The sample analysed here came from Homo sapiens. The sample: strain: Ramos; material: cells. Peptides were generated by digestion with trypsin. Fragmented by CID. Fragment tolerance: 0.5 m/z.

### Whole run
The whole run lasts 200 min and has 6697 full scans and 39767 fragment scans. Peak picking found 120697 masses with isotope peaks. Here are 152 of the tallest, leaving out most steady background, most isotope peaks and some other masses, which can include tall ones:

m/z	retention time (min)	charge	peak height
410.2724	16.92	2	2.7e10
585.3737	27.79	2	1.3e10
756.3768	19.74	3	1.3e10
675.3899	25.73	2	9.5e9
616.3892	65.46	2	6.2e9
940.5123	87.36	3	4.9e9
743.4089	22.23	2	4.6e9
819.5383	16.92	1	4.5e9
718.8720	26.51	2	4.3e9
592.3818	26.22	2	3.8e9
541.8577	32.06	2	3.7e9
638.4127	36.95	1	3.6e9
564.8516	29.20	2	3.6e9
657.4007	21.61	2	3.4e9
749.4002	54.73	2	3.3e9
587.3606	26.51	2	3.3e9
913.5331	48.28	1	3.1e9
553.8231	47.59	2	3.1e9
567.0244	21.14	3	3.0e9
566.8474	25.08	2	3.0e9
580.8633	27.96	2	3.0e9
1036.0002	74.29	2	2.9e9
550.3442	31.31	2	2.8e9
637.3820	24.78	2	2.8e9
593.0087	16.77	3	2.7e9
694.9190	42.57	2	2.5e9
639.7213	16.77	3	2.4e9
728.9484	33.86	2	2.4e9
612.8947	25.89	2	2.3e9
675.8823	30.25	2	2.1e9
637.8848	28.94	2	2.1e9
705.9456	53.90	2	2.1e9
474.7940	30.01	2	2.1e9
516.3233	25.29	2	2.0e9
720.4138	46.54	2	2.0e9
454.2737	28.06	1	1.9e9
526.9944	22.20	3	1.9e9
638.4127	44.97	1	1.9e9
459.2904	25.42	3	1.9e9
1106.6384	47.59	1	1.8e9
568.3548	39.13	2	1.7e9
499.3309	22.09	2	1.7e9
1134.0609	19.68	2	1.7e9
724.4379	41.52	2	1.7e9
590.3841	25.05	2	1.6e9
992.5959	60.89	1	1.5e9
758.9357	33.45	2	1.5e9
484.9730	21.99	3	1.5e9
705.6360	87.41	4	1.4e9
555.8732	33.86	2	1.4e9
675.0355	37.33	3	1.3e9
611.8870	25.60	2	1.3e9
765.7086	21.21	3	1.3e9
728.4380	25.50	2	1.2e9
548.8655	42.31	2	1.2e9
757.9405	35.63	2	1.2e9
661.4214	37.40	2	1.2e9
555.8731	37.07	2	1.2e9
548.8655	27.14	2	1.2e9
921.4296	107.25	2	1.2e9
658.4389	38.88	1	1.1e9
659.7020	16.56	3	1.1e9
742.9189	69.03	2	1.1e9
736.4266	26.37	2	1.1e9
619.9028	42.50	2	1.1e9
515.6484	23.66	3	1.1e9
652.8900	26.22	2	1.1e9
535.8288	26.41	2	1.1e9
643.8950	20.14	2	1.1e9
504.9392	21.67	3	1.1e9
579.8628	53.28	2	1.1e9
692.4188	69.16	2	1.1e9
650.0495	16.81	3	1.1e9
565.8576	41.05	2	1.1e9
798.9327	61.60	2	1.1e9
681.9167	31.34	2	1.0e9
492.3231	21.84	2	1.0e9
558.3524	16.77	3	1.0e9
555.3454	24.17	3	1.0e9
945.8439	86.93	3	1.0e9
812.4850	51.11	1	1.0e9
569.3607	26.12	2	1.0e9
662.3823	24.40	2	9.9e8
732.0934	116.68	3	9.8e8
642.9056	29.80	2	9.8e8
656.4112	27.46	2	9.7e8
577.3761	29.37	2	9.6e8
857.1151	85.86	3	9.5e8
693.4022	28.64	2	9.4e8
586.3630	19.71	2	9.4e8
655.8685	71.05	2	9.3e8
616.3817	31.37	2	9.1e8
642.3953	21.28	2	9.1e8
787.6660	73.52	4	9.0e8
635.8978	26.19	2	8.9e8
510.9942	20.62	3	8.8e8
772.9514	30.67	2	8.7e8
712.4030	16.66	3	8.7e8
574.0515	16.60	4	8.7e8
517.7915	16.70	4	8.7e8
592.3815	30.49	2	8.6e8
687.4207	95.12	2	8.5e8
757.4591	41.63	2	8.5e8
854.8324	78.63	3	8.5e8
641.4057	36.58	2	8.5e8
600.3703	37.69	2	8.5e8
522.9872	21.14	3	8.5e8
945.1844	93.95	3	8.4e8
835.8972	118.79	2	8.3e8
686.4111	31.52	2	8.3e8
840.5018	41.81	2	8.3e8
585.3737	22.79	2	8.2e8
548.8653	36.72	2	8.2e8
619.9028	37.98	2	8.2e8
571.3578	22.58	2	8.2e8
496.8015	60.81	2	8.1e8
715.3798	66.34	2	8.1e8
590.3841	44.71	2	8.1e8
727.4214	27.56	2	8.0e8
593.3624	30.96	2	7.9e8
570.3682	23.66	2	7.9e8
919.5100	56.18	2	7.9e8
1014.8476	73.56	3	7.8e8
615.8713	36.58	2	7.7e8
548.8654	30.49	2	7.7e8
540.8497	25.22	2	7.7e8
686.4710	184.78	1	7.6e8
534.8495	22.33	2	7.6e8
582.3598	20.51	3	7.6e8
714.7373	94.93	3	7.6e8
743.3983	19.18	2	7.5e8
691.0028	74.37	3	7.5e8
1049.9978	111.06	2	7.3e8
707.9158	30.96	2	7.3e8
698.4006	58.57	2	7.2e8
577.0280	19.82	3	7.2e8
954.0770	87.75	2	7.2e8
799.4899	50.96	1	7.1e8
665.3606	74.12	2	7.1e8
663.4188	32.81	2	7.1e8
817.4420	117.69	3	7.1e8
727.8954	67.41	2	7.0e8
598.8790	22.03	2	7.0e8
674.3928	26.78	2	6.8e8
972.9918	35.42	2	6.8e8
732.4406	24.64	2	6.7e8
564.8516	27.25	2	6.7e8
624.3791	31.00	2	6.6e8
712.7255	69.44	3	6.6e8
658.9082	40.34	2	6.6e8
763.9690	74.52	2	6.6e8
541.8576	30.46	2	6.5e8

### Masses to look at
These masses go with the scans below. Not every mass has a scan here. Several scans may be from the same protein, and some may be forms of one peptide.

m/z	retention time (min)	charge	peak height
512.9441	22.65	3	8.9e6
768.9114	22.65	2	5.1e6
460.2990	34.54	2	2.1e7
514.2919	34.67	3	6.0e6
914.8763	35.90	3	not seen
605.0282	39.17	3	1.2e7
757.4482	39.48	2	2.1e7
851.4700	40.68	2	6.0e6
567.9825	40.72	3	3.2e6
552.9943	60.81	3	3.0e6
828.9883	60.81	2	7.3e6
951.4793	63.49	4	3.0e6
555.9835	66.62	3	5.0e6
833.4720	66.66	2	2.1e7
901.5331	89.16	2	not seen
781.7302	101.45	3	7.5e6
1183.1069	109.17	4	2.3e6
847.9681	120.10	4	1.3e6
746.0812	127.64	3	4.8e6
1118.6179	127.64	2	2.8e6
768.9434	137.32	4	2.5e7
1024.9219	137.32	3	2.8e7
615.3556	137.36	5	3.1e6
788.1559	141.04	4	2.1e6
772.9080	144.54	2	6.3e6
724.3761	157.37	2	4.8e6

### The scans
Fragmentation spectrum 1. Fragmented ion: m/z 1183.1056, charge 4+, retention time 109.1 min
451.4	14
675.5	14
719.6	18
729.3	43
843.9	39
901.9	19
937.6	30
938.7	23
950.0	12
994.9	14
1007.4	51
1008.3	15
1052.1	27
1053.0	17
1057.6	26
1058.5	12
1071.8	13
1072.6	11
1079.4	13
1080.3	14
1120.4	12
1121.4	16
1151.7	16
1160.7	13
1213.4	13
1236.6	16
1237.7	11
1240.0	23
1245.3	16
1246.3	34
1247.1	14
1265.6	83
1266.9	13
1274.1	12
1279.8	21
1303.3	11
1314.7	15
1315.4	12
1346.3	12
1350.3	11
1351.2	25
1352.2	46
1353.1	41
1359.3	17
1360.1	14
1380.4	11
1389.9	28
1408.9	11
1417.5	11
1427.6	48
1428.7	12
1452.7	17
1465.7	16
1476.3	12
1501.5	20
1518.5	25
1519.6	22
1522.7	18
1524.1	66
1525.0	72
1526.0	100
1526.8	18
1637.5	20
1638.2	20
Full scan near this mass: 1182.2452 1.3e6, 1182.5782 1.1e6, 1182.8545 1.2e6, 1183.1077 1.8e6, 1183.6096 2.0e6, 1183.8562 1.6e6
Putative IDs:
#1 [TMTpro]-PTGDFDSK[TMTpro]PSWADQ[Deamidated]VEEEGEDDK[TMTpro]C[Carbamidomethyl]VTSELLK[TMTpro] (0.40)
#2 [TMTpro]-PTGDFDSK[TMTpro]PSWADQVEEEGEDDK[TMTpro]C[Carbamidomethyl]VTSELLK[TMTpro] with an M+1 precursor (0.05)
#3 something unlisted (0.55)
The extra dalton could be deamidation or an isotope peak.
From: Eukaryotic translation initiation factor 3 subunit G (EIF3G, O75821), if the peptide is right
Ion assignments (best match): 451.4 y1 | 843.9 y9²⁺ | 1245.3 y16²⁺ | 1359.3 y18²⁺ | 1452.7 y20²⁺ | 1637.5 y23²⁺ | 675.5 b4 | 937.6 b6 | 729.3 b8²⁺ | 1007.4 b13²⁺ | 1071.8 b14²⁺ | 1121.4 b15²⁺ | 1314.7 b18²⁺ | 1522.7 b22²⁺ | 1246.3 b25³⁺ | 1279.8 b26³⁺ | 938.7 b6 M+1

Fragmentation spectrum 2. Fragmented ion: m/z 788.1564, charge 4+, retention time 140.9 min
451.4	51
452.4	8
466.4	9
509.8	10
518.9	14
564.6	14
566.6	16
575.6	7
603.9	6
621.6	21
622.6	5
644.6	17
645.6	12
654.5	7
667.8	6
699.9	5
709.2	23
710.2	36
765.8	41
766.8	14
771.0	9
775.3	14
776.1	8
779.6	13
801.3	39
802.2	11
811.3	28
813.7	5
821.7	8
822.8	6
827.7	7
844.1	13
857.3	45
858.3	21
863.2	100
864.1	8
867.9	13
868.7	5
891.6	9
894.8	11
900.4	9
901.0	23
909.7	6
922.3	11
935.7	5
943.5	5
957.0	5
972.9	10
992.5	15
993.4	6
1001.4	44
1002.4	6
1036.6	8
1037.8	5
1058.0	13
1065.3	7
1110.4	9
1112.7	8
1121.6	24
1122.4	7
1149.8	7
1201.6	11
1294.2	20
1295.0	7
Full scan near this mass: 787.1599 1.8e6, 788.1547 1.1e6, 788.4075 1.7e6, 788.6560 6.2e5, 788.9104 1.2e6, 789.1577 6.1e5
Putative IDs:
#1 [TMTpro]-K[TMTpro]ERPSGSSLHTHGSTGTAEGGNMSR (0.65)
#2 something unlisted (0.35)
From: BTB/POZ domain-containing protein KCTD15 (KCTD15, Q96SI1), if the peptide is right
Ion assignments: 922.3 y9 | 857.3 y17²⁺ | 900.4 y18²⁺ | 972.9 y20²⁺ | 710.2 y22³⁺ | 801.3 b18³⁺ | 863.2 b20³⁺ | 891.6 y18-H2O²⁺ | 992.5 b13²⁺ or b24³⁺

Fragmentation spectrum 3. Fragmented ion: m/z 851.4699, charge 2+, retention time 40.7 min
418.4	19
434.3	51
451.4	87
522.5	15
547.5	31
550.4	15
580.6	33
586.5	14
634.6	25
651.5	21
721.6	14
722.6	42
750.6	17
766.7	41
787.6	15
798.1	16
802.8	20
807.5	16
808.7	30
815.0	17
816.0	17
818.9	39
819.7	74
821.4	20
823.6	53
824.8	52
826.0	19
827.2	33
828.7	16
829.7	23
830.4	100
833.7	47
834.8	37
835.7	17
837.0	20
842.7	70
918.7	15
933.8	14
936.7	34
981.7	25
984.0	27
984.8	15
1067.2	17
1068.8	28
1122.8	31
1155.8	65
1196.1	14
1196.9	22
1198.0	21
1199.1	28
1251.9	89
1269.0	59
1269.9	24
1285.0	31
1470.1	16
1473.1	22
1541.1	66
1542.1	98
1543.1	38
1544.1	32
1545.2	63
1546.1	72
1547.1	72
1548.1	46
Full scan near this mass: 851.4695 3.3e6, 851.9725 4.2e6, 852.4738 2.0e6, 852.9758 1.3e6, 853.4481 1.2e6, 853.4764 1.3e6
Putative IDs:
#1 [TMTpro]-EISSSQWEK[TMTpro] (0.99)
From: Origin recognition complex subunit 5 (ORC5, O43913)
Ion assignments: 451.4 y1 | 580.6 y2 | 766.7 y3 | 981.7 y5 | 1068.8 y6 | 1155.8 y7 | 1269.0 y8 | 434.3 b1 | 547.5 b2 | 634.6 b3 | 721.6 b4 | 808.7 b5 | 936.7 b6 | 1122.8 b7 | 1251.9 b8 | 918.7 b6-H2O | 842.7 p-H2O²⁺ | 1269.9 y8 M+1

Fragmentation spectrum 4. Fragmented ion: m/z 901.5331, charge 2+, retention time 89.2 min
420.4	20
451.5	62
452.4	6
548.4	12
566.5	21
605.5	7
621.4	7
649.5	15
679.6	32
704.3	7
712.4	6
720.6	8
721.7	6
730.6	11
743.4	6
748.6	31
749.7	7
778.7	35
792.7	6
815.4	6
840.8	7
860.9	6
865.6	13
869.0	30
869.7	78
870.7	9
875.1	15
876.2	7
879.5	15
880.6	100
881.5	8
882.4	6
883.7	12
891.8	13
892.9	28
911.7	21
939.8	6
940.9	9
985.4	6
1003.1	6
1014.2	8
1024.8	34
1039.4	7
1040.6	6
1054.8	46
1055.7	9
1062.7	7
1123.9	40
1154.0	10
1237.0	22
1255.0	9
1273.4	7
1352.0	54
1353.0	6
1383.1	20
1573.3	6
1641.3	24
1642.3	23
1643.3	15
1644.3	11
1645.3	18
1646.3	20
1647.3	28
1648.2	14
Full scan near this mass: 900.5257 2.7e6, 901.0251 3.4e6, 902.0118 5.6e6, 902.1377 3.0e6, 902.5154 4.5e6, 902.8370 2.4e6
Putative IDs:
#1 [TMTpro]-DQTVYIVLDK[TMTpro] (0.99)
From: Origin recognition complex subunit 5 (ORC5, O43913)
Ion assignments: 451.5 y1 | 566.5 y2 | 679.6 y3 | 778.7 y4 | 891.8 y5 | 1054.8 y6 | 1154.0 y7 | 1255.0 y8 | 1383.1 y9 | 420.4 b1 | 548.4 b2 | 649.5 b3 | 748.6 b4 | 911.7 b5 | 1024.8 b6 | 1123.9 b7 | 1352.0 b9 | 730.6 b4-H2O | 621.4 a3 | 720.6 a4 | 883.7 a5 | 1237.0 b8 or y8-H2O | 892.9 p-H2O²⁺ | 452.4 y1 M+1 | 749.7 b4 M+1 | 1055.7 y6 M+1 | 1353.0 b9 M+1

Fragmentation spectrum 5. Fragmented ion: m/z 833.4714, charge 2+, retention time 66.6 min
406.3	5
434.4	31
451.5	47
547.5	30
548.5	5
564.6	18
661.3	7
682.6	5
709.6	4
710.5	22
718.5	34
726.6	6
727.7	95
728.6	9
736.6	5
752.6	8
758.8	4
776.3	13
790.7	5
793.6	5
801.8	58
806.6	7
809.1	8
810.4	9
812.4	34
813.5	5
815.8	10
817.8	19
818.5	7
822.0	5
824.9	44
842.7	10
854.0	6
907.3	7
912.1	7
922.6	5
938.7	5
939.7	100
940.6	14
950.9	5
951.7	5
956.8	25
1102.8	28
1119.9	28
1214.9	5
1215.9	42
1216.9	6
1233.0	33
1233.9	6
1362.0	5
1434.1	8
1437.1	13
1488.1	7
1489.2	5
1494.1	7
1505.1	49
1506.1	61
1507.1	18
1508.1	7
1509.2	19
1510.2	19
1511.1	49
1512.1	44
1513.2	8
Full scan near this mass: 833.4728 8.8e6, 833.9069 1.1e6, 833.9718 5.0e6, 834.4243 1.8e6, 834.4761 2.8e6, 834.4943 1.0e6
Putative IDs:
#1 [TMTpro]-ELYNDYLK[TMTpro] (0.99)
From: Unhealthy ribosome biogenesis protein 2 homolog (URB2, Q14146)
Ion assignments: 451.5 y1 | 564.6 y2 | 727.7 y3 | 842.7 y4 | 956.8 y5 | 1119.9 y6 | 1233.0 y7 | 434.4 b1 | 547.5 b2 | 710.5 b3 | 939.7 b5 | 1102.8 b6 | 1215.9 b7 | 709.6 y3-H2O | 938.7 y5-H2O | 1214.9 y7-H2O | 806.6 b4-H2O | 922.6 b5-NH3 | 682.6 a3 | 824.9 p-H2O²⁺ | 548.5 b2 M+1 | 728.6 y3 M+1 | 940.6 b5 M+1 | 1216.9 b7 M+1 | 1233.9 y7 M+1

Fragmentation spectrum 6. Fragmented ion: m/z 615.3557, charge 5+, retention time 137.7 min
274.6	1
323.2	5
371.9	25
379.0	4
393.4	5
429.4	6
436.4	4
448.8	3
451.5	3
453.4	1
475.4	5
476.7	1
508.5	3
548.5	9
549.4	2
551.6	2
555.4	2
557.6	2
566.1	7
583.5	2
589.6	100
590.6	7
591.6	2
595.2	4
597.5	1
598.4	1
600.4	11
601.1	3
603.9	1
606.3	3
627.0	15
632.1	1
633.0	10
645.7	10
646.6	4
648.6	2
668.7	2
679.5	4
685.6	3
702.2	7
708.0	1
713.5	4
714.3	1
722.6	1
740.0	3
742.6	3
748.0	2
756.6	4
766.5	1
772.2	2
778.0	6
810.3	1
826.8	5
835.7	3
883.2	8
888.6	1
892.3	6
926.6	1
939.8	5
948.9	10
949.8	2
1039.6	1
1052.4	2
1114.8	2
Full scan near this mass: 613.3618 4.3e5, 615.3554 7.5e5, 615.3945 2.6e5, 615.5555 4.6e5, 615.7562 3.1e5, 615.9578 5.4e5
Putative IDs:
#1 [TMTpro]-GIPLATGDTSPEPELLPGAPLPPPK[TMTpro] (0.90)
From: Eukaryotic translation initiation factor 3 subunit G (EIF3G, O75821)
Ion assignments: 451.5 y1 | 548.5 y2 | 645.7 y3 | 742.6 y4 | 371.9 y4²⁺ | 589.6 y9²⁺ | 475.4 b2 | 685.6 b4 | 756.6 b5 | 835.7 b14²⁺ | 892.3 b15²⁺ | 948.9 b16²⁺ | 713.5 b12-H2O²⁺ | 883.2 b15-H2O²⁺ | 549.4 y2 M+1 | 646.6 y3 M+1

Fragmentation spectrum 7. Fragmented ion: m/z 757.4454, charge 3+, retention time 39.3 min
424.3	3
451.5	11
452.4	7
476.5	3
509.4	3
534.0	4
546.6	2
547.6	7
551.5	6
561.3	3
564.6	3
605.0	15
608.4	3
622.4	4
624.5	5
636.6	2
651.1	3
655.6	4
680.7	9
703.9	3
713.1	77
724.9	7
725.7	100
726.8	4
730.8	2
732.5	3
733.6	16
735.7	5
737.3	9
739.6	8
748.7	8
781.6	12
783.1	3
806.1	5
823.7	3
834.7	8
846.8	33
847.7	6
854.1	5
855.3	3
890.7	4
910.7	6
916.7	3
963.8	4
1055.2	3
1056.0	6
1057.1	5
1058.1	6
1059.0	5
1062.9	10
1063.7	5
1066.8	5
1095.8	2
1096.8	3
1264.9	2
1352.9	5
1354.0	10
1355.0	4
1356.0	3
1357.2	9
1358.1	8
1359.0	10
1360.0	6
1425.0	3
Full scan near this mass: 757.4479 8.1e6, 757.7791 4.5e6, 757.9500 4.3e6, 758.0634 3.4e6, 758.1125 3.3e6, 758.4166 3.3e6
Putative IDs:
#1 [TMTpro]-LQK[TMTpro]DDTDPGQLK[TMTpro] (0.98)
From: Origin recognition complex subunit 5 (ORC5, O43913)
Ion assignments: 451.5 y1 | 564.6 y2 | 846.8 y5 | 1062.9 y7 | 605.0 b5²⁺ | 655.6 b6²⁺ | 1425.0 b7 | 713.1 b7²⁺ | 910.7 b11²⁺ | 847.7 y5 M+1 | 1063.7 y7 M+1

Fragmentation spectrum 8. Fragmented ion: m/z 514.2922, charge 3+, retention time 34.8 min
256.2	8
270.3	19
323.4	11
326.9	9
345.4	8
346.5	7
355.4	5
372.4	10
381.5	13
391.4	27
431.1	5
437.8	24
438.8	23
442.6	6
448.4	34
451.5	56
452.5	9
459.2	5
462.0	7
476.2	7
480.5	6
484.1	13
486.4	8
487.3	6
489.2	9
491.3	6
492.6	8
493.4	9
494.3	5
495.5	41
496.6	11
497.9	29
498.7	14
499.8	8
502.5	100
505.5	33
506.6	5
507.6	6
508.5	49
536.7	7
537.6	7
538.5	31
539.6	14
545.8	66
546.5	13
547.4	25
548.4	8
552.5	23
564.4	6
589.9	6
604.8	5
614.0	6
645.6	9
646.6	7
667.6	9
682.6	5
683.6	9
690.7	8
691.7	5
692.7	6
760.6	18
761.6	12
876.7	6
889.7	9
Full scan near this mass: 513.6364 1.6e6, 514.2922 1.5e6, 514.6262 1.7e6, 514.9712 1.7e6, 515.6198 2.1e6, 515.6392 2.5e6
Putative IDs:
#1 [TMTpro]-PHLENVVLC[Carbamidomethyl]R (0.99)
From: Origin recognition complex subunit 5 (ORC5, O43913)
Ion assignments: 448.4 y3 | 547.4 y4 | 760.6 y6 | 889.7 y7 | 270.3 b2²⁺ | 326.9 b3²⁺ | 391.4 b4²⁺ | 497.9 b6²⁺ | 538.5 b7-H2O²⁺ | 508.5 p-H2O³⁺ | 548.4 y4 M+1

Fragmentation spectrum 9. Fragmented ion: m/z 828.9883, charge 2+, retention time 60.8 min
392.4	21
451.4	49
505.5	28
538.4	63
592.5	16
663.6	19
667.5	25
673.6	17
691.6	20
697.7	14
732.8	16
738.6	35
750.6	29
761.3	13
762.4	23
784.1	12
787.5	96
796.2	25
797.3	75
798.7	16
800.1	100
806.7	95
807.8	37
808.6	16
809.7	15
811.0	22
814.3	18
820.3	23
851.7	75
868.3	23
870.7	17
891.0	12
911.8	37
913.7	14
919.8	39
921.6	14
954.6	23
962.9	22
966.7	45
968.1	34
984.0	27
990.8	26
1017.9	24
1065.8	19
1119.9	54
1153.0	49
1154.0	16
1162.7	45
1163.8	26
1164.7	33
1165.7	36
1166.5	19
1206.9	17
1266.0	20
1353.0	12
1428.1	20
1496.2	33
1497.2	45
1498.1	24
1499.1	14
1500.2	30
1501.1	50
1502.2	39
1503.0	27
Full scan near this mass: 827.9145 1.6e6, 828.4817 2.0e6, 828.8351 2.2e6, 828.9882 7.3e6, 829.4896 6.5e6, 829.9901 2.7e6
Putative IDs:
#1 [TMTpro]-SISVDLAESK[TMTpro] (0.99)
From: Kinetochore-associated protein DSN1 homolog (DSN1, Q9H410)
Ion assignments: 451.4 y1 | 538.4 y2 | 667.5 y3 | 738.6 y4 | 851.7 y5 | 966.7 y6 | 1065.8 y7 | 1153.0 y8 | 1266.0 y9 | 392.4 b1 | 505.5 b2 | 592.5 b3 | 691.6 b4 | 806.7 b5 | 919.8 b6 | 990.8 b7 | 1119.9 b8 | 1206.9 b9 | 673.6 b4-H2O | 663.6 a4 | 820.3 p-H2O²⁺ | 807.8 b5 M+1 | 1154.0 y8 M+1

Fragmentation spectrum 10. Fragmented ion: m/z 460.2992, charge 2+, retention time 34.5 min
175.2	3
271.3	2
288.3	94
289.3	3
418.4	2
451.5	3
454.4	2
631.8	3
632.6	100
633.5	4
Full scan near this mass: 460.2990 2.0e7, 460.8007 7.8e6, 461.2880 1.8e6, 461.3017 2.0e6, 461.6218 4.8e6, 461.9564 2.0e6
Putative IDs: no peptide assigned

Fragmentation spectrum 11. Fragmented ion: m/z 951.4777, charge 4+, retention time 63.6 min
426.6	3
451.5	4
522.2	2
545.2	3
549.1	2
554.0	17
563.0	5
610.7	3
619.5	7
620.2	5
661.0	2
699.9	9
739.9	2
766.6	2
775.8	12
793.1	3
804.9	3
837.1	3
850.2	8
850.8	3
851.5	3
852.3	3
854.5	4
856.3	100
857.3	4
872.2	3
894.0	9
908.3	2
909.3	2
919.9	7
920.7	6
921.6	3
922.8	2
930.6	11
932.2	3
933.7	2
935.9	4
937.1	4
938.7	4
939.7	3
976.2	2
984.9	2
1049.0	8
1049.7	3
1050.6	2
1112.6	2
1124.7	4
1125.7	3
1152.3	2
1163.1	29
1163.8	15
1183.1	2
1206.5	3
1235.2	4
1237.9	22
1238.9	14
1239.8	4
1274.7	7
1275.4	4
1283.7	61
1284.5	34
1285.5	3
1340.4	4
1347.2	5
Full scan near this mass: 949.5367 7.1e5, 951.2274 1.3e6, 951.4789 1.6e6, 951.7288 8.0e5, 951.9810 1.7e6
Putative IDs:
#1 [TMTpro]-TPM[Oxidation]NSSWLPGSPMPQ[Deamidated]AQSPEEGQRPPAGDK[TMTpro] (0.35)
#2 [TMTpro]-TPM[Oxidation]NSSWLPGSPMPQAQSPEEGQ[Deamidated]RPPAGDK[TMTpro] (0.10)
#3 [TMTpro]-TPM[Oxidation]NSSWLPGSPMPQAQ[Deamidated]SPEEGQRPPAGDK[TMTpro] (0.05)
#4 [TMTpro]-TPM[Oxidation]NSSWLPGSPMPQAQSPEEGQRPPAGDK[TMTpro] with an M+1 precursor (0.05)
#5 something unlisted (0.45)
The extra dalton could be deamidation or an isotope peak.
From: PH and SEC7 domain-containing protein 4 (PSD4, Q8NDX1), if the peptide is right
Ion assignments (best match): 451.5 y1 | 1049.0 y17²⁺ | 699.9 y17³⁺ | 1163.1 y19²⁺ | 775.8 y19³⁺ | 1235.2 y21²⁺ | 1283.7 y22²⁺ | 856.3 y22³⁺ | 1340.4 y23²⁺ | 894.0 y23³⁺ | 851.5 b5 | 938.7 b6 | 1124.7 b7 | 1237.9 b8 | 939.7 b6 M+1 | 1125.7 b7 M+1 | 1238.9 b8 M+1

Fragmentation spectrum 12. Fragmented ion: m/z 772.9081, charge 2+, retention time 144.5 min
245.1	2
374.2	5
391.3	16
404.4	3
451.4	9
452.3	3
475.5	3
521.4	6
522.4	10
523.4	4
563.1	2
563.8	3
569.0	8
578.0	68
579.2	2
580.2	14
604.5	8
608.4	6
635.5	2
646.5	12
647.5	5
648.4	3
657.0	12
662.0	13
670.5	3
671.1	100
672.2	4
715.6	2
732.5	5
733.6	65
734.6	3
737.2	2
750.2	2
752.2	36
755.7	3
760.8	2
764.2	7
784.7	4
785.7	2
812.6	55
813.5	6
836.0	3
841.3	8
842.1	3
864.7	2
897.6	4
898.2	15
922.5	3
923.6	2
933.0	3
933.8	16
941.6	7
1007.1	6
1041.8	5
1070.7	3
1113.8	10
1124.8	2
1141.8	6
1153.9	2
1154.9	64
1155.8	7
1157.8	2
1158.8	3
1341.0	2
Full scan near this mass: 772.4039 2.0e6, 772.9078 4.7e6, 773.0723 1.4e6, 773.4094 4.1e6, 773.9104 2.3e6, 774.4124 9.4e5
Putative IDs:
#1 [TMTpro]-VAEEPPNLWW (0.99)
From: F-box/LRR-repeat protein 18 (FBXL18, Q96ME1)
Ion assignments: 391.3 y2 | 812.6 y6 | 941.6 y7 | 1070.7 y8 | 1141.8 y9 | 404.4 b1 | 475.5 b2 | 604.5 b3 | 733.6 b4 | 1041.8 b7 | 1154.9 b8 | 1341.0 b9 | 764.2 p-H2O²⁺ | 734.6 b4 M+1 | 813.5 y6 M+1 | 1155.8 b8 M+1

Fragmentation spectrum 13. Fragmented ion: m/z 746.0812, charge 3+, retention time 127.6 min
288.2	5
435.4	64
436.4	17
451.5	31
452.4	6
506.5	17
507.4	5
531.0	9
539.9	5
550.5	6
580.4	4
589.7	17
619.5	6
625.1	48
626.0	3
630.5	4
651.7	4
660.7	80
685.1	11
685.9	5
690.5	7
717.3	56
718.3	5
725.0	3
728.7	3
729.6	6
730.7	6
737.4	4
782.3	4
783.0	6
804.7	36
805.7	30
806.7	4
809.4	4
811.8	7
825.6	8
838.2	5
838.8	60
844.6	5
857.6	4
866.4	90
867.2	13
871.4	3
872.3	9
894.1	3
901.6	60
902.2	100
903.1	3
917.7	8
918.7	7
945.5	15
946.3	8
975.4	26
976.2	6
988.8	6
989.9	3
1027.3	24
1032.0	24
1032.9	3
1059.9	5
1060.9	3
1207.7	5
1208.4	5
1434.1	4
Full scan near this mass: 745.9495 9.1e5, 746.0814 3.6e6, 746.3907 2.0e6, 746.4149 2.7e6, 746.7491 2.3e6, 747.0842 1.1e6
Putative IDs:
#1 [TMTpro]-AQSVGDSEVAAIGQLAFLR (0.90)
From: F-box/LRR-repeat protein 18 (FBXL18, Q96ME1)
Ion assignments: 288.2 y2 | 435.4 y3 | 506.5 y4 | 619.5 y5 | 804.7 y7 | 917.7 y8 | 988.8 y9 | 1059.9 y10 | 690.5 b4 | 589.7 b9²⁺ | 625.1 b10²⁺ | 660.7 b11²⁺ | 717.3 b12²⁺ | 866.4 b15²⁺ | 901.6 b16²⁺ | 975.4 b17²⁺ | 1032.0 b18²⁺ | 844.6 b6-H2O | 436.4 y3 M+1 | 507.4 y4 M+1 | 989.9 y9 M+1 | 1060.9 y10 M+1

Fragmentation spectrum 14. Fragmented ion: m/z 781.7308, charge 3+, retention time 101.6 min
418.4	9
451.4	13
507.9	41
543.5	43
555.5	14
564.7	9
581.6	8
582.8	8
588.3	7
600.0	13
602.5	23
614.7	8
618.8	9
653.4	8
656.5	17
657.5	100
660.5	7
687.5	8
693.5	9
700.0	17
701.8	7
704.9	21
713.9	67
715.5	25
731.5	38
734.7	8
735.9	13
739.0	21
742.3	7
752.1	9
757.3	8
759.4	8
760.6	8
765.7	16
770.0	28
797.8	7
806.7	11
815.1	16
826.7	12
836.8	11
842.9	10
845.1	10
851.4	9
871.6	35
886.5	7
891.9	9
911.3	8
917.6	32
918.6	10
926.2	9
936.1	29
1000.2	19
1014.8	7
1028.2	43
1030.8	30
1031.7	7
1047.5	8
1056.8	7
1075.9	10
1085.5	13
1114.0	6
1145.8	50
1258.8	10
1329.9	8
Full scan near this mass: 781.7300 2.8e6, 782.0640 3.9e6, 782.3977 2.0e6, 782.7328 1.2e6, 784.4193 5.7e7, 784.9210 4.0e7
Putative IDs:
#1 [TMTpro]-LHC[Carbamidomethyl]PSDALDLWEEQLGR (0.99)
From: PH and SEC7 domain-containing protein 4 (PSD4, Q8NDX1)
Ion assignments: 602.5 y5 | 731.5 y6 | 917.6 y7 | 1030.8 y8 | 1145.8 y9 | 1258.8 y10 | 1329.9 y11 | 815.1 y14²⁺ | 418.4 b1 | 555.5 b2 | 715.5 b3 | 1014.8 b6 | 507.9 b6²⁺ | 543.5 b7²⁺ | 600.0 b8²⁺ | 657.5 b9²⁺ | 713.9 b10²⁺ | 871.6 b12²⁺ | 936.1 b13²⁺ | 1000.2 b14²⁺ | 1056.8 b15²⁺ | 687.5 a3 | 918.6 y7 M+1 | 1031.7 y8 M+1

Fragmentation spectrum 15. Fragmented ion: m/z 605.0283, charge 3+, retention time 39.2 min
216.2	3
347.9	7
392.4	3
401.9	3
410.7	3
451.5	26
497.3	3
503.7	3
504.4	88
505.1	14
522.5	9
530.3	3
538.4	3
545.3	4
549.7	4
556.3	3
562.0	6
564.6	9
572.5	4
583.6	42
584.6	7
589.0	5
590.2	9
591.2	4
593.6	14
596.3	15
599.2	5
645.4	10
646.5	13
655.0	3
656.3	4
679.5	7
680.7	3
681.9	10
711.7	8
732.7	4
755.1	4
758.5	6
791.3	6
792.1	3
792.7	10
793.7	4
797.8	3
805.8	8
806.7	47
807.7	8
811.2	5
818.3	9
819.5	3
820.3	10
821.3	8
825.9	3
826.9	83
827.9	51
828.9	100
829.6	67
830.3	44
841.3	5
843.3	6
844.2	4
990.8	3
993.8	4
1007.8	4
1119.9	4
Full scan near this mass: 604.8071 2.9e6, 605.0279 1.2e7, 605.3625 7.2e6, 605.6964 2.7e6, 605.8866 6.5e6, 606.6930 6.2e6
Putative IDs:
#1 [TMTpro]-SISVDLAESK[TMTpro]R (0.98)
From: Kinetochore-associated protein DSN1 homolog (DSN1, Q9H410)
Ion assignments: 504.4 y6²⁺ | 562.0 y7²⁺ | 655.0 y9²⁺ | 711.7 y10²⁺ | 392.4 b1 | 806.7 b5 | 820.3 b10²⁺ | 451.5 b6-H2O²⁺ | 807.7 b5 M+1

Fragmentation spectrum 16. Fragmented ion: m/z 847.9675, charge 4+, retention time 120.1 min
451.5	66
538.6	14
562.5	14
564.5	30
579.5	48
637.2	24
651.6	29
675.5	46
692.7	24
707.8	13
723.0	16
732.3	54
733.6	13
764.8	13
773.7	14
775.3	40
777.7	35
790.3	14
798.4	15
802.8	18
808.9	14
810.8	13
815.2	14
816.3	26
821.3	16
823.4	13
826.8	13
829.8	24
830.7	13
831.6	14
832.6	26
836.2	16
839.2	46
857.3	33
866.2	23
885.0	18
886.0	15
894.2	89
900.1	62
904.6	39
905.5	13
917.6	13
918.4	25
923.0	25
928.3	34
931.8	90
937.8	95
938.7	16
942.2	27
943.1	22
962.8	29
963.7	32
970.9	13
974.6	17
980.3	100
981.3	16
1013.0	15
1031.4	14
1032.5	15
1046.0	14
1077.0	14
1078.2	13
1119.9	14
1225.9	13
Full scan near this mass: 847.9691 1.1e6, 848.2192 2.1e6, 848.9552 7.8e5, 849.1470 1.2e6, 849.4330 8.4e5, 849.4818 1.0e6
Putative IDs:
#1 [TMTpro]-ASSLSEELK[TMTpro]HFADGLETDGTLQK[TMTpro] (0.98)
From: Kinetochore-associated protein DSN1 homolog (DSN1, Q9H410)
Ion assignments: 451.5 y1 | 579.5 y2 | 918.4 y14²⁺ | 777.7 b9²⁺ | 775.3 b16³⁺ | 900.1 b20³⁺ | 937.8 b21³⁺ | 980.3 b22³⁺ | 675.5 b13³⁺ or y3-NH3 | 732.3 b15³⁺ or b5-H2O

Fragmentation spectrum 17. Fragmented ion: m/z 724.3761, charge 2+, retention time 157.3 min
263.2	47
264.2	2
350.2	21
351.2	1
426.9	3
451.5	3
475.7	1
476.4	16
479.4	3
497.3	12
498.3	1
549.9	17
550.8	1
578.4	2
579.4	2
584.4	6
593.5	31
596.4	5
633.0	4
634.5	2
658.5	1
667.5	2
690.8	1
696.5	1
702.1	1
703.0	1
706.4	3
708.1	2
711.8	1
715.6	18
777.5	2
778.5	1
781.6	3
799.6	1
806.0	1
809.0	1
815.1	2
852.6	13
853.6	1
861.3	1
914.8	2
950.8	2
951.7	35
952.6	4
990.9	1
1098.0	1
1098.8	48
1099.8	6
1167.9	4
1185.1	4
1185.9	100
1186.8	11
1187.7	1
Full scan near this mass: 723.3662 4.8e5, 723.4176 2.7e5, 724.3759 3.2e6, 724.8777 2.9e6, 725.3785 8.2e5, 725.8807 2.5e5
Putative IDs:
#1 [TMTpro]-AEEFAVFSPF (0.99)
From: Unhealthy ribosome biogenesis protein 2 homolog (URB2, Q14146)
Ion assignments: 263.2 y2 | 350.2 y3 | 497.3 y4 | 596.4 y5 | 667.5 y6 | 781.6 b4 | 852.6 b5 | 951.7 b6 | 1098.8 b7 | 1185.9 b8 | 479.4 y4-H2O | 1167.9 b8-H2O | 715.6 p-H2O²⁺ | 351.2 y3 M+1 | 498.3 y4 M+1 | 853.6 b5 M+1 | 952.6 b6 M+1 | 1099.8 b7 M+1 | 1186.8 b8 M+1

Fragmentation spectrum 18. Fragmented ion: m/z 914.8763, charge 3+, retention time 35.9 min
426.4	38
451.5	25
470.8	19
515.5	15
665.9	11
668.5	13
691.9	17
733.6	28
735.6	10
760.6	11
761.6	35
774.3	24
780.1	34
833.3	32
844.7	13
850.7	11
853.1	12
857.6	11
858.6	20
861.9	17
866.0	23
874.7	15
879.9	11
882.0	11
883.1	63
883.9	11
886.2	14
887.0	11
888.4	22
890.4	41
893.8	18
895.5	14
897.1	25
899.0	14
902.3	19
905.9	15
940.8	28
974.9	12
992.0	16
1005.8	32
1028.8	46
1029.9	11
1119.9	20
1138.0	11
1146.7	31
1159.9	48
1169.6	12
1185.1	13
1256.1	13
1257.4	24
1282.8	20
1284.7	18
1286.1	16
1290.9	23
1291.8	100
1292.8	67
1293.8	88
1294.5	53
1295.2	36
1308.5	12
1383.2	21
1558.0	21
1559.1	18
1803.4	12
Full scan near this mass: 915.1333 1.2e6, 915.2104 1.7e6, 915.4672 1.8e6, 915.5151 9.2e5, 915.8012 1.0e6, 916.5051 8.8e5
Putative IDs:
#1 [TMTpro]-TVTEYK[TMTpro]IDEDGK[TMTpro]K[TMTpro] (0.99)
From: Eukaryotic translation initiation factor 3 subunit G (EIF3G, O75821)
Ion assignments: 451.5 y1 | 940.8 y3 | 470.8 y3²⁺ | 1119.9 y11²⁺ | 1169.6 y12²⁺ | 735.6 b4 | 665.9 b6²⁺ | 844.7 b9²⁺ | 902.3 b10²⁺ | 1146.7 b12²⁺ | 780.1 b8²⁺ or y12³⁺

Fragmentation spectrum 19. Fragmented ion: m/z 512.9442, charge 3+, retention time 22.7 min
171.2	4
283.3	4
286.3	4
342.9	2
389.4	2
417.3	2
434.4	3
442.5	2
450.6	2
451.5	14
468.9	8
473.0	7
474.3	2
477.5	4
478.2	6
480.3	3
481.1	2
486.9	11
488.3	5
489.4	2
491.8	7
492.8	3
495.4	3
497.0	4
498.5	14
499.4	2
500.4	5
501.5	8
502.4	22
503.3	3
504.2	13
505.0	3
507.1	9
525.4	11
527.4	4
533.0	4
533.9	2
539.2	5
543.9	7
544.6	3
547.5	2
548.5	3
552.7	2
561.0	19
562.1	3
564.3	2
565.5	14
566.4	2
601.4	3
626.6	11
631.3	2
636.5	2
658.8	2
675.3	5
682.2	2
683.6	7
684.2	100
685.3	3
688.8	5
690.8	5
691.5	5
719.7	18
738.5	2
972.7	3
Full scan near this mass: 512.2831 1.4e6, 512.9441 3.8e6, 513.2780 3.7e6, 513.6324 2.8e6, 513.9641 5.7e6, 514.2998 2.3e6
Putative IDs:
#1 VADMALHYANK[TMTpro] (0.99)
From: T-complex protein 1 subunit theta (CCT8, P50990)
Ion assignments: 565.5 y2 | 636.5 y3 | 468.9 y5²⁺ | 525.4 y6²⁺ | 561.0 y7²⁺ | 626.6 y8²⁺ | 684.2 y9²⁺ | 719.7 y10²⁺ | 171.2 b2 | 286.3 b3 | 417.3 b4 | 488.3 b5 | 601.4 b6 | 738.5 b7 | 972.7 b9 | 486.9 b9²⁺ | 543.9 b10²⁺ | 547.5 y2-H2O | 451.5 y1 or b8²⁺ | 507.1 p-H2O³⁺ | 489.4 b5 M+1 | 566.4 y2 M+1

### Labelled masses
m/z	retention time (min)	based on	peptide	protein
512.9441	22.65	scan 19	VADMALHYANK[TMTpro]	CCT8
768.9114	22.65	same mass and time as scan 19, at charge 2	VADMALHYANK[TMTpro]	CCT8
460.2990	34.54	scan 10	unknown	-
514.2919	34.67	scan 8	[TMTpro]-PHLENVVLC[Carbamidomethyl]R	ORC5
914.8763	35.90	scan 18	[TMTpro]-TVTEYK[TMTpro]IDEDGK[TMTpro]K[TMTpro]	EIF3G
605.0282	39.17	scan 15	[TMTpro]-SISVDLAESK[TMTpro]R	DSN1
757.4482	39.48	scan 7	[TMTpro]-LQK[TMTpro]DDTDPGQLK[TMTpro]	ORC5
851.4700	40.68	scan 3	[TMTpro]-EISSSQWEK[TMTpro]	ORC5
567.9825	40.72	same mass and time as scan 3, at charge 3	[TMTpro]-EISSSQWEK[TMTpro]	ORC5
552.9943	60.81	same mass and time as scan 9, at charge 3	[TMTpro]-SISVDLAESK[TMTpro]	DSN1
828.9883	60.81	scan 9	[TMTpro]-SISVDLAESK[TMTpro]	DSN1
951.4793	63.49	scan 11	[TMTpro]-TPM[Oxidation]NSSWLPGSPMPQ[Deamidated]AQSPEEGQRPPAGDK[TMTpro] (only a guess)	PSD4, if the peptide is right
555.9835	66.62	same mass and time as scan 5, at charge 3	[TMTpro]-ELYNDYLK[TMTpro]	URB2
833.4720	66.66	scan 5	[TMTpro]-ELYNDYLK[TMTpro]	URB2
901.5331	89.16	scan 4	[TMTpro]-DQTVYIVLDK[TMTpro]	ORC5
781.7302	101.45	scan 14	[TMTpro]-LHC[Carbamidomethyl]PSDALDLWEEQLGR	PSD4
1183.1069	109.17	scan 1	[TMTpro]-PTGDFDSK[TMTpro]PSWADQ[Deamidated]VEEEGEDDK[TMTpro]C[Carbamidomethyl]VTSELLK[TMTpro] (only a guess)	EIF3G, if the peptide is right
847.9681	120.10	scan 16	[TMTpro]-ASSLSEELK[TMTpro]HFADGLETDGTLQK[TMTpro]	DSN1
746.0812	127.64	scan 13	[TMTpro]-AQSVGDSEVAAIGQLAFLR	FBXL18
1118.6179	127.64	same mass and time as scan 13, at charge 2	[TMTpro]-AQSVGDSEVAAIGQLAFLR	FBXL18
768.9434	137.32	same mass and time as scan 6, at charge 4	[TMTpro]-GIPLATGDTSPEPELLPGAPLPPPK[TMTpro]	EIF3G
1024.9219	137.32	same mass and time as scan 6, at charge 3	[TMTpro]-GIPLATGDTSPEPELLPGAPLPPPK[TMTpro]	EIF3G
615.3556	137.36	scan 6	[TMTpro]-GIPLATGDTSPEPELLPGAPLPPPK[TMTpro]	EIF3G
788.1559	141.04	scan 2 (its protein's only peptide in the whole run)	[TMTpro]-K[TMTpro]ERPSGSSLHTHGSTGTAEGGNMSR (uncertain)	KCTD15, if the peptide is right (rests on one peptide)
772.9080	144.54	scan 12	[TMTpro]-VAEEPPNLWW	FBXL18
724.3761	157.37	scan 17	[TMTpro]-AEEFAVFSPF	URB2

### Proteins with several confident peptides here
- Scans 3, 4, 7 and 8: 4 peptides of Origin recognition complex subunit 5 (ORC5, O43913). These scans cover residues 2-11, 117-126 and 272-292 of its 435 residues.
- Scans 5 and 17: 2 peptides of Unhealthy ribosome biogenesis protein 2 homolog (URB2, Q14146). These scans cover residues 1439-1448 and 1503-1510 of its 1524 residues.
- Scans 6 and 18: 2 peptides of Eukaryotic translation initiation factor 3 subunit G (EIF3G, O75821). These scans cover residues 33-57 and 66-78 of its 320 residues. Scan 1 may belong here too.
- Scans 9, 15 and 16: 3 peptides of Kinetochore-associated protein DSN1 homolog (DSN1, Q9H410). These scans cover residues 123-133 and 168-190 of its 356 residues.
- Scans 12 and 13: 2 peptides of F-box/LRR-repeat protein 18 (FBXL18, Q96ME1). These scans cover residues 516-534 and 709-718 of its 718 residues.